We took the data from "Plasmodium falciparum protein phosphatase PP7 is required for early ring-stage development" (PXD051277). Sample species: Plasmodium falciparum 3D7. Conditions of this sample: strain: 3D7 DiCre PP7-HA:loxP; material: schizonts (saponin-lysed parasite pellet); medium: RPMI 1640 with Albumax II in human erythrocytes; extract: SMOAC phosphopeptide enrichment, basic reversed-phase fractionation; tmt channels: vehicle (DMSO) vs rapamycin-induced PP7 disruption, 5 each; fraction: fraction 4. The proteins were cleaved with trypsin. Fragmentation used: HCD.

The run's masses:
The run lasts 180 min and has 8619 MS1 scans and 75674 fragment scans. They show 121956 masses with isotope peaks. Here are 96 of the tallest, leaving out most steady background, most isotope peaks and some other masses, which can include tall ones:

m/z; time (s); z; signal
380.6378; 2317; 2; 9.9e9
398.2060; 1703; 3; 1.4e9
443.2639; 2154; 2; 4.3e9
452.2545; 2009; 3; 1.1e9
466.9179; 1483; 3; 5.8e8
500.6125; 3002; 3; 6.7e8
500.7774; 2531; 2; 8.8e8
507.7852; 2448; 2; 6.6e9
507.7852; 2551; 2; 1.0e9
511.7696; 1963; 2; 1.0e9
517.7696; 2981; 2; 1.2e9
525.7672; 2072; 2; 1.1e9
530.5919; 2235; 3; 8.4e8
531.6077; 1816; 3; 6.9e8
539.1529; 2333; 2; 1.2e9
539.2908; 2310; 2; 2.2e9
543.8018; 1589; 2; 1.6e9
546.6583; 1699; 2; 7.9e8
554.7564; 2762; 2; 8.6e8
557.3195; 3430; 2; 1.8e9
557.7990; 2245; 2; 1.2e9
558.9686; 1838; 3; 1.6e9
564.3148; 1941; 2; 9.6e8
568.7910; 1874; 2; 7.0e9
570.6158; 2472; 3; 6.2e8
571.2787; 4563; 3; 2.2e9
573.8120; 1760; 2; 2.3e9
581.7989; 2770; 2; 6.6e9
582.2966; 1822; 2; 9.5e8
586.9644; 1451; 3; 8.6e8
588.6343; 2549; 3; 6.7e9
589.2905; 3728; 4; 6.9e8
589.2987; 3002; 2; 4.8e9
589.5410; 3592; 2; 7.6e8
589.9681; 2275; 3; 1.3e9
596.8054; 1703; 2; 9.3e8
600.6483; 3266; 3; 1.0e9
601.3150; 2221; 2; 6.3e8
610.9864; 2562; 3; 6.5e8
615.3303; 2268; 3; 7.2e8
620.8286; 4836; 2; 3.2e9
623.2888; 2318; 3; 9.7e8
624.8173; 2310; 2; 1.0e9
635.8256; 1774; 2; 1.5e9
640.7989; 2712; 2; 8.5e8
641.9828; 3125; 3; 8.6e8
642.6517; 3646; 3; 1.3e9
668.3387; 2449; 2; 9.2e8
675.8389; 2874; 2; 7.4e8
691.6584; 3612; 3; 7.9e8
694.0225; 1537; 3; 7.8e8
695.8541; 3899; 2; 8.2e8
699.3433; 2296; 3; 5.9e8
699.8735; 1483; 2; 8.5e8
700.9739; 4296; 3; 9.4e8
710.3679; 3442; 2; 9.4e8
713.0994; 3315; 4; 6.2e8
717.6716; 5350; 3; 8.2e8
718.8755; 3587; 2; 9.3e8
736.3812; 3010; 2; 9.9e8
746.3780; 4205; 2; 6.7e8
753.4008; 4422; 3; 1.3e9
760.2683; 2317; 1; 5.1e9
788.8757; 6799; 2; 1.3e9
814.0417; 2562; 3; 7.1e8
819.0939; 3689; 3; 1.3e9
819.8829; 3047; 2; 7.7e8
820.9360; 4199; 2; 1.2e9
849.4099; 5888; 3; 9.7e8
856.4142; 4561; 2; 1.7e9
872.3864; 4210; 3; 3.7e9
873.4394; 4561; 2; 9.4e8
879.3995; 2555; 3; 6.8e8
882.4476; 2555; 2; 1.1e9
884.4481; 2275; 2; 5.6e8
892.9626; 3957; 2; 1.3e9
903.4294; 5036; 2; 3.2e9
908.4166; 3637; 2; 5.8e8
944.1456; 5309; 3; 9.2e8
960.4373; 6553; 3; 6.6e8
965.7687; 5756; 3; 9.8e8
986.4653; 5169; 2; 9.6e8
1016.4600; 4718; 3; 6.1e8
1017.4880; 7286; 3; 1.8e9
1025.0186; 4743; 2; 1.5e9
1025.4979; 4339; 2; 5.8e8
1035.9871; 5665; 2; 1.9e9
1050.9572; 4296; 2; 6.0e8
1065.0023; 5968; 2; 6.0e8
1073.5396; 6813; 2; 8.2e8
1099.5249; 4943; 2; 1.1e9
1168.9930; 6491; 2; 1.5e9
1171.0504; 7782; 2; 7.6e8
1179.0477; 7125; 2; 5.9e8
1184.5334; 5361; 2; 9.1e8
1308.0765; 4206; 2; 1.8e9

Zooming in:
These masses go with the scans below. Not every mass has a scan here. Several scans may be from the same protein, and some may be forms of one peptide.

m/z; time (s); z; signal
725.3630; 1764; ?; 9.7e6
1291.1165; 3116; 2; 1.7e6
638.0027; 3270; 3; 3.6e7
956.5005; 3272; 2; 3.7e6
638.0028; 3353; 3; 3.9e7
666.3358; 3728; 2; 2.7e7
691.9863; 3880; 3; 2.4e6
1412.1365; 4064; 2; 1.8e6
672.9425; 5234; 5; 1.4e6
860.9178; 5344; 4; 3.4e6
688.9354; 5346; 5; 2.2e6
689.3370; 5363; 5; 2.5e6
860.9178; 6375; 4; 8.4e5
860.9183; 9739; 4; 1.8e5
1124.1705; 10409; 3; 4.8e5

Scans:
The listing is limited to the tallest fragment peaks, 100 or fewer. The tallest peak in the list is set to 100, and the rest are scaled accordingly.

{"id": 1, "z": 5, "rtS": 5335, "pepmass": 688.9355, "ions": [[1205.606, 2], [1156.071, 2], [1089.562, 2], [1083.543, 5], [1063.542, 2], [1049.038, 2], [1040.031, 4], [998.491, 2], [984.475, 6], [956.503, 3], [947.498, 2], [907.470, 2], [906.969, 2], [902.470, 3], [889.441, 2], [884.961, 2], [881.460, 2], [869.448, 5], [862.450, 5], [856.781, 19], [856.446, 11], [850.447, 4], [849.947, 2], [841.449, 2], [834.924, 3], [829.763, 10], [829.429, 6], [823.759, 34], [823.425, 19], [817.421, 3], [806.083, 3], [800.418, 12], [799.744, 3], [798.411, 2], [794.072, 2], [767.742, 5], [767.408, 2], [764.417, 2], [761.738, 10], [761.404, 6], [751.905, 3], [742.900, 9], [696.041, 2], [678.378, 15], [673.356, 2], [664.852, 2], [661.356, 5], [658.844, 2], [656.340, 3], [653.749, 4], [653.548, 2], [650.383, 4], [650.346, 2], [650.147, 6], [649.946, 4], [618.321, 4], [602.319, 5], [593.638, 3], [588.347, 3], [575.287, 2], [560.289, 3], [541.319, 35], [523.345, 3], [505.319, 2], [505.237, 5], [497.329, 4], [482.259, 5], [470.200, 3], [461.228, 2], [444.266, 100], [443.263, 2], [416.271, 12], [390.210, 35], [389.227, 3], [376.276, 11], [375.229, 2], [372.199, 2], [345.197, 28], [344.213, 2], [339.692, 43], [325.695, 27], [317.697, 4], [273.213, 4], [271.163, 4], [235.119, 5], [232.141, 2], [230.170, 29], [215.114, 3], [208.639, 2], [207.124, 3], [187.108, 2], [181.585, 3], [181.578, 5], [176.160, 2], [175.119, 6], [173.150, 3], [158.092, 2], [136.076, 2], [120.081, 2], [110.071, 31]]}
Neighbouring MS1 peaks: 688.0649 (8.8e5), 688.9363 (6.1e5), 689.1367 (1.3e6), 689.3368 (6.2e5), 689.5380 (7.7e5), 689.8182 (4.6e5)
Ion assignments:
175.119 → y1 +R
232.141 → y2 +G
390.210 → y4 +GT
505.237 → y5 +D
618.321 → y6 +L
345.197 → b1 +[TMT6plex]-D
444.266 → b2 +V
541.319 → b3 +P
678.378 → b4 +H
339.692 → b4²⁺
389.227 → b5²⁺ +V
482.259 → b7²⁺ +AD
158.092 → y1-NH3
215.114 → y2-NH3
372.199 → y4-H2O
1083.543 → y17-H3PO4²⁺
658.844 → b10-NH3²⁺
416.271 → a2
650.383 → a4
207.124 → int. PH-CO
235.119 → int. PH
110.071 → imm. H
230.170 → intact tag
Sequence: [TMT6plex]-DVPHVADVDRVNVDEK[TMT6plex]ES[Phospho]IS[Phospho]LDGTGR (secure, 99%)

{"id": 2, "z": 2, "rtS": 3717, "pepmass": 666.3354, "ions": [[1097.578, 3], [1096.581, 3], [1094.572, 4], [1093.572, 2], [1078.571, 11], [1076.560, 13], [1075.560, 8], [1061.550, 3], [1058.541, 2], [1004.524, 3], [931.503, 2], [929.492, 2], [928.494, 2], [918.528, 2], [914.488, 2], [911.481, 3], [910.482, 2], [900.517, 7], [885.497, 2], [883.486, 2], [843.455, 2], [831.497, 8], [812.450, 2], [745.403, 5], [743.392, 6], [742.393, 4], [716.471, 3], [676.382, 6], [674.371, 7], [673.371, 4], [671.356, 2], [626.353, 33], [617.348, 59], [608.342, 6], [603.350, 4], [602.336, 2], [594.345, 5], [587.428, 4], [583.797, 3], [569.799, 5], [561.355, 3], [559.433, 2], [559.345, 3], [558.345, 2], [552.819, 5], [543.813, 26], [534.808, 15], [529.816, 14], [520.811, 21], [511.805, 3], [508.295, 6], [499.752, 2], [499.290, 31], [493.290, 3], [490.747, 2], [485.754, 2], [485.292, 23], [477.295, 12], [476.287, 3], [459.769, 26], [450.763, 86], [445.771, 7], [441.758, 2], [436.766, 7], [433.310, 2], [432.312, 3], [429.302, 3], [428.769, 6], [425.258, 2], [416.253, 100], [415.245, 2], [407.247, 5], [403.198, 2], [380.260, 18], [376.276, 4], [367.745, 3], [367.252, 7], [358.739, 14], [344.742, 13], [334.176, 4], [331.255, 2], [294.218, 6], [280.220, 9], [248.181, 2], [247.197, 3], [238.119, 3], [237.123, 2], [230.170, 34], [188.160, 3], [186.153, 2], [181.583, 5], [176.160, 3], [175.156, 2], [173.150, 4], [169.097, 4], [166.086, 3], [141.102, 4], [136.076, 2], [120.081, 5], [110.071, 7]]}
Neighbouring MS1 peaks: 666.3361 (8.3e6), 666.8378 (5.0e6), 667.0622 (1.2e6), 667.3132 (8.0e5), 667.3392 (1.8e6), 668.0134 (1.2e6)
Ion assignments:
166.086 → y1 +F
237.123 → y2 +A
334.176 → y3 +P
587.428 → b1 +[TMT6plex]-K[TMT6plex]
716.471 → b2 +E
831.497 → b3 +D
499.752 → b4²⁺ +S[Phospho]
583.797 → b6²⁺ +PA
403.198 → y4-H3PO4
900.517 → b4-H3PO4
450.763 → b4-H3PO4²⁺
490.747 → b4-H2O²⁺
499.290 → b5-H3PO4²⁺
534.808 → b6-H3PO4²⁺
559.433 → a1
617.348 → parent-H3PO4²⁺
120.081 → imm. F
230.170 → intact tag
Sequence: [TMT6plex]-K[TMT6plex]EDS[Phospho]PAF (secure, 99%)

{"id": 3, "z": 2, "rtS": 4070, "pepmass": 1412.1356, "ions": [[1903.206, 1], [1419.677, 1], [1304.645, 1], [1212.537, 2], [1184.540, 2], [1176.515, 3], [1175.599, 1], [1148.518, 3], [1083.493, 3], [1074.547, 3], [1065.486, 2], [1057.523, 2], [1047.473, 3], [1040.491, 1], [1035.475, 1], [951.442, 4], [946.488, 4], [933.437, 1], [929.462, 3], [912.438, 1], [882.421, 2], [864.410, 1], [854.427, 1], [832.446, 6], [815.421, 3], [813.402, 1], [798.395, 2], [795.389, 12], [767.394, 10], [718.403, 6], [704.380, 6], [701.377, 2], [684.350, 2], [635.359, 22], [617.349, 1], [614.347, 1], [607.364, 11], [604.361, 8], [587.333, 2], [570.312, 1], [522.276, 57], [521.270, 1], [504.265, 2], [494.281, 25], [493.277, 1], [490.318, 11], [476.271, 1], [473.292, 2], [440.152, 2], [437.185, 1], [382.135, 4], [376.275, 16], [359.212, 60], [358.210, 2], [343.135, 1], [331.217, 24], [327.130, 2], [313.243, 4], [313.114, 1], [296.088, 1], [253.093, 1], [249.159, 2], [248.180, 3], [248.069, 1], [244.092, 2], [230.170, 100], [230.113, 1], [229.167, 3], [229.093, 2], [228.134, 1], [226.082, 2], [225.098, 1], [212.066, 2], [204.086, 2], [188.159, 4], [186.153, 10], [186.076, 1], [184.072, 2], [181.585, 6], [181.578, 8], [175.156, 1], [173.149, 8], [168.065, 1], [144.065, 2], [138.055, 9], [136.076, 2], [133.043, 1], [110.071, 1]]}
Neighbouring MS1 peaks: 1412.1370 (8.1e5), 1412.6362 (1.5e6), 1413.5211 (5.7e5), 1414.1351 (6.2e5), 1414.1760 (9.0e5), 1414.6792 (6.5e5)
Ion assignments:
376.275 → y1 +K[TMT6plex]
490.318 → y2 +N
604.361 → y3 +N
718.403 → y4 +N
832.446 → y5 +N
946.488 → y6 +N
1074.547 → y7 +Q
1175.599 → y8 +T
1304.645 → y9 +E
359.212 → b1 +[TMT6plex]-E
522.276 → b2 +Y
635.359 → b3 +I
795.389 → b4 +C[Carbamidomethyl]
882.421 → b5 +S
473.292 → y2-NH3
587.333 → y3-NH3
701.377 → y4-NH3
815.421 → y5-NH3
929.462 → y6-NH3
1057.523 → y7-NH3
504.265 → b2-H2O
617.349 → b3-H2O
864.410 → b5-H2O
951.442 → b6-H3PO4
1065.486 → b7-H3PO4
331.217 → a1
494.281 → a2
607.364 → a3
767.394 → a4
854.427 → a5
226.082 → int. NE-H2O
228.134 → int. LN
229.093 → int. NN
230.113 → int. TQ
244.092 → int. NE
248.069 → int. C[Carbamidomethyl]S
343.135 → int. NNN
437.185 → int. YIC[Carbamidomethyl]
133.043 → imm. C(cam)
136.076 → imm. Y
230.170 → intact tag
Sequence: [TMT6plex]-EYIC[Carbamidomethyl]SS[Phospho]NELNETQNNNNNK[TMT6plex] (favoured, 70%) / [TMT6plex]-EYIC[Carbamidomethyl]SSNELNET[Phospho]QNNNNNK[TMT6plex] (outside chance, 25%)
The fragments leave the site open.

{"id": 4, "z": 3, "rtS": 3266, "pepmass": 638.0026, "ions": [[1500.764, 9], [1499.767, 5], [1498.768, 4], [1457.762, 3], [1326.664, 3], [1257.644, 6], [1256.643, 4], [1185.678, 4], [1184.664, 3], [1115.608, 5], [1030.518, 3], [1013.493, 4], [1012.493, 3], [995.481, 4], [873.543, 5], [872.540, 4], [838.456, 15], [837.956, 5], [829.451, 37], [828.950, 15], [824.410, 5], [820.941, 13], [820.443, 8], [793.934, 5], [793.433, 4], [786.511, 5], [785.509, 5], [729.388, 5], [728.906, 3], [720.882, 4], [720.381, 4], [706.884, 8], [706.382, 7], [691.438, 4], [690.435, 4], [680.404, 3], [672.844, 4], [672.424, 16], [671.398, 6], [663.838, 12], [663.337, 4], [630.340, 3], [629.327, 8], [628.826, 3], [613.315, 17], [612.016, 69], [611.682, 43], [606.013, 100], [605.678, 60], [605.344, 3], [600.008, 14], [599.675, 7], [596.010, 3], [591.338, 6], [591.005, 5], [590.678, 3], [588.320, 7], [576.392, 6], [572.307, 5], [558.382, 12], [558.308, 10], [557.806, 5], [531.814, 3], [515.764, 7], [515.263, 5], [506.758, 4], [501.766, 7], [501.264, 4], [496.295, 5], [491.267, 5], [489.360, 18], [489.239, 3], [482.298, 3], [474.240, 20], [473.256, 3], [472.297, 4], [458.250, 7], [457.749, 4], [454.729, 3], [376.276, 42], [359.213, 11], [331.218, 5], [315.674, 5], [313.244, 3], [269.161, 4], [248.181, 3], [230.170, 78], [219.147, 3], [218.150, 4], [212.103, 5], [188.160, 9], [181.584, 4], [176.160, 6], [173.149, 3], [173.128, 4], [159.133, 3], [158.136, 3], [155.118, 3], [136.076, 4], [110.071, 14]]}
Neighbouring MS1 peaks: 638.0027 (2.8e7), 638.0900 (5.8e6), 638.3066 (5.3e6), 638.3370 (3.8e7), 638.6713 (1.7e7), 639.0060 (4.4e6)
Ion assignments:
376.276 → y1 +K[TMT6plex]
489.360 → y2 +L
359.213 → b1 +[TMT6plex]-E
474.240 → b2 +D
630.340 → b3 +R
315.674 → b3²⁺
515.263 → b7²⁺
1256.643 → b9 +LN
628.826 → b9²⁺
558.382 → y3-H3PO4
672.424 → y4-H3PO4
785.509 → y5-H3PO4
872.540 → y6-H3PO4
613.315 → b3-NH3
824.410 → b5-NH3
1012.493 → b7-NH3
663.337 → b10-H3PO4²⁺
331.218 → a1
605.344 → parent-H3PO4³⁺
230.170 → intact tag
1013.493 → b7-NH3+i
1257.644 → b9+i
Sequence: [TMT6plex]-EDRPNTSLNS[Phospho]LK[TMT6plex] (secure, 99%)

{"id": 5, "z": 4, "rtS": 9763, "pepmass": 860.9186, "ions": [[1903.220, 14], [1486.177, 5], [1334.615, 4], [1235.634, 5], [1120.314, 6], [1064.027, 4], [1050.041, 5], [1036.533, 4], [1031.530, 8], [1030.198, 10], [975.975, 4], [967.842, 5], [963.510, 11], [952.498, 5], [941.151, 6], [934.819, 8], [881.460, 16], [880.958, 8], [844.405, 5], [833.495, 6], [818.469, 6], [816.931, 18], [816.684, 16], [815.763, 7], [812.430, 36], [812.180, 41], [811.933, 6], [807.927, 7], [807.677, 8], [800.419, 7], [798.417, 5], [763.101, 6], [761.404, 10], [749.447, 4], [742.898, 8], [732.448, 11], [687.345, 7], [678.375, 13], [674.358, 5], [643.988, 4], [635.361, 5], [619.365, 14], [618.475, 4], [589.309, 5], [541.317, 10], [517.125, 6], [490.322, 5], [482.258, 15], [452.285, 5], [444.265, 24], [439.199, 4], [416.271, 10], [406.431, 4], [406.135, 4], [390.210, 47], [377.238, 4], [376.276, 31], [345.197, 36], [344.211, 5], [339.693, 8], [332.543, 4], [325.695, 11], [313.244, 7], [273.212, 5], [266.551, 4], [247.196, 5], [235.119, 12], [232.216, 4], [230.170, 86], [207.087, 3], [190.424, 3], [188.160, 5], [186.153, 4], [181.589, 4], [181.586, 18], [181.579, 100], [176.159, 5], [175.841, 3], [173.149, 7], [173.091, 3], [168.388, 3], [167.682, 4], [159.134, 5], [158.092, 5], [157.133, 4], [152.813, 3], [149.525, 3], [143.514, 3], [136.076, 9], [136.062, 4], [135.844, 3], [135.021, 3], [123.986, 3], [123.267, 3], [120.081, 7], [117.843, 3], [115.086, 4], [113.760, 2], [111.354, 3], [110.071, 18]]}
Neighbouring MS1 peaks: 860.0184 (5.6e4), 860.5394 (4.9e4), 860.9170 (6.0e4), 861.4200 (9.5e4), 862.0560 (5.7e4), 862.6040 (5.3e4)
The same neutral mass as scan 1, in a different charge state, but 74 min later. The peaks in common include scan 1's b1, b2, b3, b4, b4²⁺, b7²⁺ and y4.
Ion assignments:
390.210 → y4
345.197 → b1 +[TMT6plex]-D
444.265 → b2 +V
541.317 → b3 +P
678.375 → b4 +H
339.693 → b4²⁺
963.510 → b7 +VAD
482.258 → b7²⁺
589.309 → b9²⁺ +VD
880.958 → b14²⁺
158.092 → y1-NH3
687.345 → y7-H3PO4
800.419 → y8-H3PO4
416.271 → a2
110.071 → imm. H
230.170 → intact tag
881.460 → b14²⁺+i
Sequence: [TMT6plex]-DVPHVADVDRVNVDEK[TMT6plex]ES[Phospho]IS[Phospho]LDGTGR (probable, 90%)

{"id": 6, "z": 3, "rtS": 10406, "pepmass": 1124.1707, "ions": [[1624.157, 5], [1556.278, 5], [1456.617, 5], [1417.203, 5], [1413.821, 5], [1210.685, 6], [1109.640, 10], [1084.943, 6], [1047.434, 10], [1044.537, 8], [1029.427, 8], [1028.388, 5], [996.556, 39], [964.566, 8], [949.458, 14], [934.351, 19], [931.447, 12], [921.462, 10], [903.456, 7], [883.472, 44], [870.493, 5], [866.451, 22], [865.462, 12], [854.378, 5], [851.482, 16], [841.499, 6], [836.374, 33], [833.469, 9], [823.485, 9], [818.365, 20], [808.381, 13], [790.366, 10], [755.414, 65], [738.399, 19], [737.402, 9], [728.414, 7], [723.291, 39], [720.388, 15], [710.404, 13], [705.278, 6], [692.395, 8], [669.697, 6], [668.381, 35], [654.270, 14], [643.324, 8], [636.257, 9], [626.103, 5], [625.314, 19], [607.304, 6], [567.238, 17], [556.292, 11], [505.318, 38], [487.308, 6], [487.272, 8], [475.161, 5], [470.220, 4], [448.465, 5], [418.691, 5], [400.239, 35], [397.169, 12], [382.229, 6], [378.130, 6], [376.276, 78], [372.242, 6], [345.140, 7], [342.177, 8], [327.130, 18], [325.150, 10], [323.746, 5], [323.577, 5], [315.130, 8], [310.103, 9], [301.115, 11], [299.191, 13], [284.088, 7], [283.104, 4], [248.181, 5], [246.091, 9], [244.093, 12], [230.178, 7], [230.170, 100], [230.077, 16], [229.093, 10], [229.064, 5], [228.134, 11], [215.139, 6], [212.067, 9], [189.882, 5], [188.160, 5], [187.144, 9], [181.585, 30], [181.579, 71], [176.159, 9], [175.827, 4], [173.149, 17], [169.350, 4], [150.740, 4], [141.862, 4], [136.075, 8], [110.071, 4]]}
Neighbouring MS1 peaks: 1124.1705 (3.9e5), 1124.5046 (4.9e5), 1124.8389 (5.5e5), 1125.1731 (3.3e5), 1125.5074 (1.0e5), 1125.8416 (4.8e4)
Ion assignments:
376.276 → y1 +K[TMT6plex]
505.318 → y2 +E
668.381 → y3 +Y
755.414 → y4 +S
883.472 → y5 +Q
996.556 → y6 +I
1109.640 → y7 +I
1210.685 → y8 +T
397.169 → b1 +[TMT6plex]-S[Phospho]
487.308 → y2-H2O
737.402 → y4-H2O
865.462 → y5-H2O
866.451 → y5-NH3
400.239 → b2-H3PO4
487.272 → b3-H3PO4
567.238 → b3-H2O
654.270 → b4-H3PO4
934.351 → b6-H3PO4
1047.434 → b7-H3PO4
470.220 → a2
301.115 → int. NDA
315.130 → int. ANE
327.130 → int. NET-H2O
342.177 → int. LNN
345.140 → int. NET
475.161 → int. NMND
136.075 → imm. Y
230.170 → intact tag
Sequence: [TMT6plex]-S[Phospho]TSS[Phospho]S[Phospho]IILNNMNDANETIIQSYEK[TMT6plex] (favoured, 75%) / [TMT6plex]-S[Phospho]TS[Phospho]SS[Phospho]IILNNMNDANETIIQSYEK[TMT6plex] (outside chance, 15%)
The fragments leave the site open.

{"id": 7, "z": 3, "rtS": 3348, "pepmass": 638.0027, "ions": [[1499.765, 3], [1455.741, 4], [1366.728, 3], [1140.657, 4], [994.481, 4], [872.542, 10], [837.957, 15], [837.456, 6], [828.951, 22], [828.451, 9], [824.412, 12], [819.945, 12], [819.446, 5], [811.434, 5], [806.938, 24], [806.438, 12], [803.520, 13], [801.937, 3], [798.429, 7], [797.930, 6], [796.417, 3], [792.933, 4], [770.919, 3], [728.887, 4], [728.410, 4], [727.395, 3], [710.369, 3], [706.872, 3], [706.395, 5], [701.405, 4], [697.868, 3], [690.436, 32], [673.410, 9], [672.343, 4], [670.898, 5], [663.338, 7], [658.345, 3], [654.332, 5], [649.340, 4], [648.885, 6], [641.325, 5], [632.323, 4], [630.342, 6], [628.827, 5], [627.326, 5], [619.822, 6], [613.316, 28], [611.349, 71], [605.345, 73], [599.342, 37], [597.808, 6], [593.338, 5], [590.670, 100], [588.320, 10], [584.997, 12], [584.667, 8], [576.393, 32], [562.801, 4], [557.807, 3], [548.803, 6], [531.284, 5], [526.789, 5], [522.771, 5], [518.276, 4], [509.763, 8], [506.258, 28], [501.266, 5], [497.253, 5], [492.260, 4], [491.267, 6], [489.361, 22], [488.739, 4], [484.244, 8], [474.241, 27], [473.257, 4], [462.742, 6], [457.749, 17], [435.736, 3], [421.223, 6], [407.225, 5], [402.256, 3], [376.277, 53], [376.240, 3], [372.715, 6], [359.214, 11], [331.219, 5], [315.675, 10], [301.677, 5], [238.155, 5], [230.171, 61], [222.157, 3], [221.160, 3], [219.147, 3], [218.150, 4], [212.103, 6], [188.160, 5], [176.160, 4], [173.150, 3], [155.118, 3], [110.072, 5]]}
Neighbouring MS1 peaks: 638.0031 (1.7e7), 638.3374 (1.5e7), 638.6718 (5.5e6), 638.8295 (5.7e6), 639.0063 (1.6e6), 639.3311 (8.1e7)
The same precursor as scan 4. A modification may sit on another residue here, which would move the fragments between the two sites. The peaks in common include that scan's b1, b2, b3, b3²⁺, y1 and y2.
Ion assignments:
376.277 → y1 +K[TMT6plex]
489.361 → y2 +L
576.393 → y3 +S
690.436 → y4 +N
803.520 → y5 +L
359.214 → b1 +[TMT6plex]-E
474.241 → b2 +D
630.342 → b3 +R
315.675 → b3²⁺
727.395 → b4 +P
421.223 → b5²⁺ +N
673.410 → y4-NH3
872.542 → y6-H2O
670.898 → y10-H3PO4²⁺
728.410 → y11-H3PO4²⁺
613.316 → b3-NH3
710.369 → b4-NH3
824.412 → b5-NH3
462.742 → b6-H3PO4²⁺
506.258 → b7-H3PO4²⁺
562.801 → b8-H3PO4²⁺
619.822 → b9-H3PO4²⁺
663.338 → b10-H3PO4²⁺
331.219 → a1
605.345 → parent-H3PO4³⁺
632.323 → parent-NH3³⁺
230.171 → intact tag
Sequence: [TMT6plex]-EDRPNT[Phospho]SLNSLK[TMT6plex] (favoured, 70%) / [TMT6plex]-EDRPNTS[Phospho]LNSLK[TMT6plex] (outside chance, 25%)
The fragments leave the site open.

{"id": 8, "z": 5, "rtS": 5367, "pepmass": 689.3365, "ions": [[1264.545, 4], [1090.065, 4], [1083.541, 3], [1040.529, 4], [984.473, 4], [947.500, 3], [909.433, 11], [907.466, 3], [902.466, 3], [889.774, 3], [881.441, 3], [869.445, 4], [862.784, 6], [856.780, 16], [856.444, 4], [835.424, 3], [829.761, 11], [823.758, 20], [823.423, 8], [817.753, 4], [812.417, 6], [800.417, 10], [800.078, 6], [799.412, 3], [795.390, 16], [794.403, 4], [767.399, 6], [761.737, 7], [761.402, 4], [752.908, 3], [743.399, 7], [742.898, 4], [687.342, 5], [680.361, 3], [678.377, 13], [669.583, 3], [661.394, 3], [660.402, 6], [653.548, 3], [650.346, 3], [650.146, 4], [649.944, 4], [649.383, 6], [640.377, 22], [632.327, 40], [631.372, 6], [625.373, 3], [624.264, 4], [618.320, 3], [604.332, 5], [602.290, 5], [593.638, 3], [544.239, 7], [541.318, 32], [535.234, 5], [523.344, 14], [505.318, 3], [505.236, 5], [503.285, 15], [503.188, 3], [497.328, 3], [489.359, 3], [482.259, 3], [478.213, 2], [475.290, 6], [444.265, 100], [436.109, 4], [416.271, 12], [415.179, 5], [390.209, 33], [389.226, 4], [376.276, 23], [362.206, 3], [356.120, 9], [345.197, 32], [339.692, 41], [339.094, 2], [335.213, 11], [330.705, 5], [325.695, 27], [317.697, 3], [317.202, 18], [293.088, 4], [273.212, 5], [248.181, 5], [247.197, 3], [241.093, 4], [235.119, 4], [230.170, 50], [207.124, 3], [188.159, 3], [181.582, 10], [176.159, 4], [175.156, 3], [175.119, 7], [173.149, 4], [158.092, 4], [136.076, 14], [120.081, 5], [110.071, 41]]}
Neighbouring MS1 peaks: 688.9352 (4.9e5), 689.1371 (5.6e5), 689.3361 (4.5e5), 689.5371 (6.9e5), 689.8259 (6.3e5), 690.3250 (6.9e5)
Ion assignments:
175.119 → y1 +R
390.209 → y4 +GTG
505.236 → y5 +D
618.320 → y6 +L
345.197 → b1 +[TMT6plex]-D
444.265 → b2 +V
541.318 → b3 +P
678.377 → b4 +H
339.692 → b4²⁺
389.226 → b5²⁺ +V
482.259 → b7²⁺ +AD
158.092 → y1-NH3
687.342 → y7-H3PO4
1083.541 → y17-H3PO4²⁺
317.202 → a1
416.271 → a2
110.071 → imm. H
230.170 → intact tag
Sequence: [TMT6plex]-DVPHVADVDRVNVDEK[TMT6plex]ES[Phospho]IS[Phospho]LDGTGR picked at isotope +2 (secure, 98%)

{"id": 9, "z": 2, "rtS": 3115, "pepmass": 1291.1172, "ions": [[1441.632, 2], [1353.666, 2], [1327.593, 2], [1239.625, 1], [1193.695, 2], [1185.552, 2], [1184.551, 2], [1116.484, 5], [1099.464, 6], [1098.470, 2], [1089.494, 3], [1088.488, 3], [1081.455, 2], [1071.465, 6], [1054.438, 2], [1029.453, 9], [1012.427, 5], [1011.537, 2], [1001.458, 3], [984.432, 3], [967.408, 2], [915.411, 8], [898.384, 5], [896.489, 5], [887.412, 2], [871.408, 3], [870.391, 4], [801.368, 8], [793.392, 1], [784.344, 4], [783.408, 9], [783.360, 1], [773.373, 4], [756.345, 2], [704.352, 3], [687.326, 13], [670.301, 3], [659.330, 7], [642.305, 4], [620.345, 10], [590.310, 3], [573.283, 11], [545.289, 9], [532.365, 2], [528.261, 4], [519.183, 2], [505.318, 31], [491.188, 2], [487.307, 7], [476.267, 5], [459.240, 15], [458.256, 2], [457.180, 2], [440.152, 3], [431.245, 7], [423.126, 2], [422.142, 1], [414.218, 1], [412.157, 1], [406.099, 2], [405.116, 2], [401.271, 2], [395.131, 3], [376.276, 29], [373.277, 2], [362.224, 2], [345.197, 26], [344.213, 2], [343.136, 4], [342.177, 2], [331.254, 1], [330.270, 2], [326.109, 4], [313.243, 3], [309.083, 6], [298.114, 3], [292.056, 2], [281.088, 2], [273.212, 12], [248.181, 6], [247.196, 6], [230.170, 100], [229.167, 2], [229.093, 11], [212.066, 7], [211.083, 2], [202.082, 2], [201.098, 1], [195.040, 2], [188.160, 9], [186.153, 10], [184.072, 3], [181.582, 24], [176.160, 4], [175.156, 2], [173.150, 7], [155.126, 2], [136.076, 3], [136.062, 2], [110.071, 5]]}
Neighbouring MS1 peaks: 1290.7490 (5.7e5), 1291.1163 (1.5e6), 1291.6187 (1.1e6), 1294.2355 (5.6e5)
Ion assignments:
376.276 → y1 +K[TMT6plex]
505.318 → y2 +E
620.345 → y3 +D
783.408 → y4 +Y
896.489 → y5 +L
345.197 → b1 +[TMT6plex]-D
459.240 → b2 +N
573.283 → b3 +N
687.326 → b4 +N
801.368 → b5 +N
915.411 → b6 +N
1029.453 → b7 +N
1116.484 → b8 +S
487.307 → y2-H2O
670.301 → b4-NH3
783.360 → b5-H2O
784.344 → b5-NH3
898.384 → b6-NH3
1012.427 → b7-NH3
1098.470 → b8-H2O
1099.464 → b8-NH3
431.245 → a2
545.289 → a3
659.330 → a4
773.373 → a5
887.412 → a6
1001.458 → a7
1088.488 → a8
342.177 → int. INN
343.136 → int. NNN
457.180 → int. NNNN
136.076 → imm. Y
230.170 → intact tag
1089.494 → a8+i
Sequence: [TMT6plex]-DNNNNNNSINNNNLYDEK[TMT6plex] (secure, 99%)

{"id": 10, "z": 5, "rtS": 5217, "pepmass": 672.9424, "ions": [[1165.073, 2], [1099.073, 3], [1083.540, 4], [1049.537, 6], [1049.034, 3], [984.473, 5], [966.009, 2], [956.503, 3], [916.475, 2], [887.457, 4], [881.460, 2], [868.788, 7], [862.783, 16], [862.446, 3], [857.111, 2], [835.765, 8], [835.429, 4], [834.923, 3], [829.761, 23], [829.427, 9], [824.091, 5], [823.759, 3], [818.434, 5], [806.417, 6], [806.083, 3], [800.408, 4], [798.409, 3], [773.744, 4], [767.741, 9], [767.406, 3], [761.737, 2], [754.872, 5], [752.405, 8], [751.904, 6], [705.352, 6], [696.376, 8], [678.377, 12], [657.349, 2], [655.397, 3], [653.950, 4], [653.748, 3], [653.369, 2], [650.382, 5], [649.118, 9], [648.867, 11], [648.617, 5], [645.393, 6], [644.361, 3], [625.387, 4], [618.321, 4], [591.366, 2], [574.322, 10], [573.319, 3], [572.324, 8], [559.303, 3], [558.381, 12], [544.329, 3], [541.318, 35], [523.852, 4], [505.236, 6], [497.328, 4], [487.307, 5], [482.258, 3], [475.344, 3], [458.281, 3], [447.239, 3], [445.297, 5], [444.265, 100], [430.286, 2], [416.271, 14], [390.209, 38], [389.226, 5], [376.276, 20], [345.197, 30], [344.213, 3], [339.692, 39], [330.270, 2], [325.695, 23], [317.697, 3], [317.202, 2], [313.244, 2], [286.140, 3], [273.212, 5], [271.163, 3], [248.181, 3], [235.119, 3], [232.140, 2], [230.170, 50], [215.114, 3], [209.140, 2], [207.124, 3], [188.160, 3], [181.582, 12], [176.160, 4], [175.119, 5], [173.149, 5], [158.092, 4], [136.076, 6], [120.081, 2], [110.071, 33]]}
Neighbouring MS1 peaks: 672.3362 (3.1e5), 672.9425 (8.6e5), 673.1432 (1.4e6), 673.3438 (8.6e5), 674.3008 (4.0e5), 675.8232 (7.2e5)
Against scan 1, the neutral mass is about 79.97 Da lighter. The peaks in common include that scan's b4²⁺, b5²⁺, b7²⁺, y1, y2, y4, y5 and y6.
Ion assignments:
175.119 → y1 +R
232.140 → y2 +G
390.209 → y4 +GT
505.236 → y5 +D
618.321 → y6 +L
705.352 → y7 +S
818.434 → y8 +I
345.197 → b1 +[TMT6plex]-D
444.265 → b2 +V
541.318 → b3 +P
678.377 → b4 +H
339.692 → b4²⁺
389.226 → b5²⁺ +V
482.258 → b7²⁺ +AD
158.092 → y1-NH3
215.114 → y2-NH3
887.457 → y9-H3PO4
751.904 → y12-H3PO4²⁺
1083.540 → y17-H2O²⁺
317.202 → a1
416.271 → a2
650.382 → a4
207.124 → int. PH-CO
235.119 → int. PH
286.140 → int. VAD
487.307 → int. EK[TMT6plex]
110.071 → imm. H
230.170 → intact tag
752.405 → y12-H3PO4²⁺+i
Sequence: [TMT6plex]-DVPHVADVDRVNVDEK[TMT6plex]ES[Phospho]ISLDGTGR (secure, 99%)

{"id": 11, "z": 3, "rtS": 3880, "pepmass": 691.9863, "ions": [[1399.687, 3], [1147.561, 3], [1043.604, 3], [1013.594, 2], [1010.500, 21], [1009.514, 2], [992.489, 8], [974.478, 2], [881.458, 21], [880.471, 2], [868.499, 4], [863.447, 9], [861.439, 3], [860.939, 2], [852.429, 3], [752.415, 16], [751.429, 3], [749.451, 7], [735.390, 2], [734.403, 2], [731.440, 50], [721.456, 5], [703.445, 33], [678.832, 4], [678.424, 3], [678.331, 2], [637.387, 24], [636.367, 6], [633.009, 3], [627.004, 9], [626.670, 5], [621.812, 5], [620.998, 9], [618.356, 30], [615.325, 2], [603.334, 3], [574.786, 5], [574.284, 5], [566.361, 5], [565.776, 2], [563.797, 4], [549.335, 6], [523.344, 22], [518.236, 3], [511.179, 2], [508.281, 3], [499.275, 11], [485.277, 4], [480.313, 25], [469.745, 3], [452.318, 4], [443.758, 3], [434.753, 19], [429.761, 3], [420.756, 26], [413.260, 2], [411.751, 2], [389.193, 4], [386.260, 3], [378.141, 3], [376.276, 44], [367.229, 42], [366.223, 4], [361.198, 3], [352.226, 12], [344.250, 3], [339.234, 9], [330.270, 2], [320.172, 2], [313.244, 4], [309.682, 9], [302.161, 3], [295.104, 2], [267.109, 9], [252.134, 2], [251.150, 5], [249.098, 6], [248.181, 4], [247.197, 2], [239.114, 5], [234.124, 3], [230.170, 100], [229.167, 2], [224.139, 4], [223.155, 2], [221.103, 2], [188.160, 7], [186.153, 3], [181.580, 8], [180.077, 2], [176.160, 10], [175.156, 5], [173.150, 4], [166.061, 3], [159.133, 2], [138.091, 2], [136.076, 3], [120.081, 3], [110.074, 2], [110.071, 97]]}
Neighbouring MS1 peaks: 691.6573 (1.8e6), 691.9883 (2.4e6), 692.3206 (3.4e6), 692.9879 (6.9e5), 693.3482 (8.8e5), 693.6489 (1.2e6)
Ion assignments:
376.276 → y1 +K[TMT6plex]
523.344 → y2 +F
637.387 → y3 +N
752.415 → y4 +D
367.229 → b1 +[TMT6plex]-H
734.403 → y4-H2O
735.390 → y4-NH3
339.234 → a1
110.071 → imm. H
120.081 → imm. F
136.076 → imm. Y
230.170 → intact tag
Sequence: [TMT6plex]-HMT[Phospho]MRY[Phospho]IDNFK[TMT6plex] (secure, 98%)

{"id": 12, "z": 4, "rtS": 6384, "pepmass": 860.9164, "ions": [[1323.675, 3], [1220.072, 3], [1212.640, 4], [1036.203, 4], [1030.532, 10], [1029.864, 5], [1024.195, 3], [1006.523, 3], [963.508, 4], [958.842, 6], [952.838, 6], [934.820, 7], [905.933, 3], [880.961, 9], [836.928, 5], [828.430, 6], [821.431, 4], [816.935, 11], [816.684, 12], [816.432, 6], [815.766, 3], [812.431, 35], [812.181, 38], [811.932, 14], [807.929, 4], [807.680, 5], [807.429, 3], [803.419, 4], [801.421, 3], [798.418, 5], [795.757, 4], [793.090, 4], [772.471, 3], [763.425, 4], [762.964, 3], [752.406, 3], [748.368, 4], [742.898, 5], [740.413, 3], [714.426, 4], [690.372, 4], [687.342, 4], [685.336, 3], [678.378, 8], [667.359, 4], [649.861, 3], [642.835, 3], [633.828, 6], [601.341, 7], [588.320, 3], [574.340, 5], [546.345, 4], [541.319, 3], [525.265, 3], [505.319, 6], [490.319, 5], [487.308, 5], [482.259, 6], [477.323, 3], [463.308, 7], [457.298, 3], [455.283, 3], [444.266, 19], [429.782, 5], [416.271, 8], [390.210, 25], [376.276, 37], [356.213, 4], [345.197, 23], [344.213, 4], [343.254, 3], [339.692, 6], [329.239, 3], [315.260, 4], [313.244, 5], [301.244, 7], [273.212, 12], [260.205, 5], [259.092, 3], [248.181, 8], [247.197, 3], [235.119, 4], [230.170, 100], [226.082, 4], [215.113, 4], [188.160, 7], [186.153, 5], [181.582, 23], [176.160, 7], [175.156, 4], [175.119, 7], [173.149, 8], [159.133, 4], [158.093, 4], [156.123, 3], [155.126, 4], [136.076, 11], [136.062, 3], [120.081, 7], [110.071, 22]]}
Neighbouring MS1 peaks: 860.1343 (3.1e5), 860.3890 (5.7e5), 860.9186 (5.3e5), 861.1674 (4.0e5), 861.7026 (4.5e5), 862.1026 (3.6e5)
The same neutral mass as scan 1, in a different charge state, but 17 min later. The peaks in common include scan 1's b1, b2, b3, b4, b4²⁺, b7²⁺, y1 and y4.
Ion assignments:
175.119 → y1 +R
390.210 → y4 +GTG
345.197 → b1 +[TMT6plex]-D
444.266 → b2 +V
541.319 → b3 +P
678.378 → b4 +H
339.692 → b4²⁺
963.508 → b7 +VAD
482.259 → b7²⁺
667.359 → b10²⁺ +VDR
880.961 → b14²⁺
158.093 → y1-NH3
215.113 → y2-NH3
687.342 → y7-H3PO4
416.271 → a2
110.071 → imm. H
230.170 → intact tag
Sequence: [TMT6plex]-DVPHVADVDRVNVDEK[TMT6plex]ES[Phospho]IS[Phospho]LDGTGR (probable, 90%)

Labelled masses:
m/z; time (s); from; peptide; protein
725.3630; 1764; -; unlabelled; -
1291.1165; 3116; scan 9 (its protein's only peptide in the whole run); [TMT6plex]-DNNNNNNSINNNNLYDEK[TMT6plex]; non-specific serine/threonine protein kinase (C0H514) (rests on one peptide)
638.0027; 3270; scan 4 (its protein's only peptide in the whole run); [TMT6plex]-EDRPNTSLNS[Phospho]LK[TMT6plex]; Protein YOP1, putative (O77388) (rests on one peptide)
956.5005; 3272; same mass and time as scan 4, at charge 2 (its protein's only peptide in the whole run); [TMT6plex]-EDRPNTSLNS[Phospho]LK[TMT6plex]; Protein YOP1, putative (O77388) (rests on one peptide)
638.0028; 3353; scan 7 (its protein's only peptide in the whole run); [TMT6plex]-EDRPNT[Phospho]SLNSLK[TMT6plex] (site uncertain); Protein YOP1, putative (O77388) (rests on one peptide)
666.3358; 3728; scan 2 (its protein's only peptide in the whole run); [TMT6plex]-K[TMT6plex]EDS[Phospho]PAF; Ribonuclease P/MRP protein subunit RPP1, putative (C6KT53) (rests on one peptide)
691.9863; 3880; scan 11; [TMT6plex]-HMT[Phospho]MRY[Phospho]IDNFK[TMT6plex]; AP2 domain transcription factor AP2-G (Q8I5I9)
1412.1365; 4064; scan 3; [TMT6plex]-EYIC[Carbamidomethyl]SS[Phospho]NELNETQNNNNNK[TMT6plex] (site uncertain); Mini-chromosome maintenance complex-binding protein, putative (Q8ILX3)
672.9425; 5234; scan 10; [TMT6plex]-DVPHVADVDRVNVDEK[TMT6plex]ES[Phospho]ISLDGTGR; Uncharacterized protein (C6KSQ8)
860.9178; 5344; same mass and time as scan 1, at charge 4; [TMT6plex]-DVPHVADVDRVNVDEK[TMT6plex]ES[Phospho]IS[Phospho]LDGTGR; Uncharacterized protein (C6KSQ8)
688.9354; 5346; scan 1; [TMT6plex]-DVPHVADVDRVNVDEK[TMT6plex]ES[Phospho]IS[Phospho]LDGTGR; Uncharacterized protein (C6KSQ8)
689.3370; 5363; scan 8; [TMT6plex]-DVPHVADVDRVNVDEK[TMT6plex]ES[Phospho]IS[Phospho]LDGTGR picked at isotope +2; Uncharacterized protein (C6KSQ8)
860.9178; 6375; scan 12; [TMT6plex]-DVPHVADVDRVNVDEK[TMT6plex]ES[Phospho]IS[Phospho]LDGTGR; Uncharacterized protein (C6KSQ8)
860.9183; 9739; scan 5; [TMT6plex]-DVPHVADVDRVNVDEK[TMT6plex]ES[Phospho]IS[Phospho]LDGTGR; Uncharacterized protein (C6KSQ8)
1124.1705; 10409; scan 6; [TMT6plex]-S[Phospho]TSS[Phospho]S[Phospho]IILNNMNDANETIIQSYEK[TMT6plex] (site uncertain); Uncharacterized protein (C6KSQ8)

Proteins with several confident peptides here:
- Scans 1, 5, 6, 8, 10 and 12: 2 peptides of Uncharacterized protein (PF3D7_0606000, C6KSQ8). These scans cover residues 815-840 and 1011-1034 of its 1063 residues.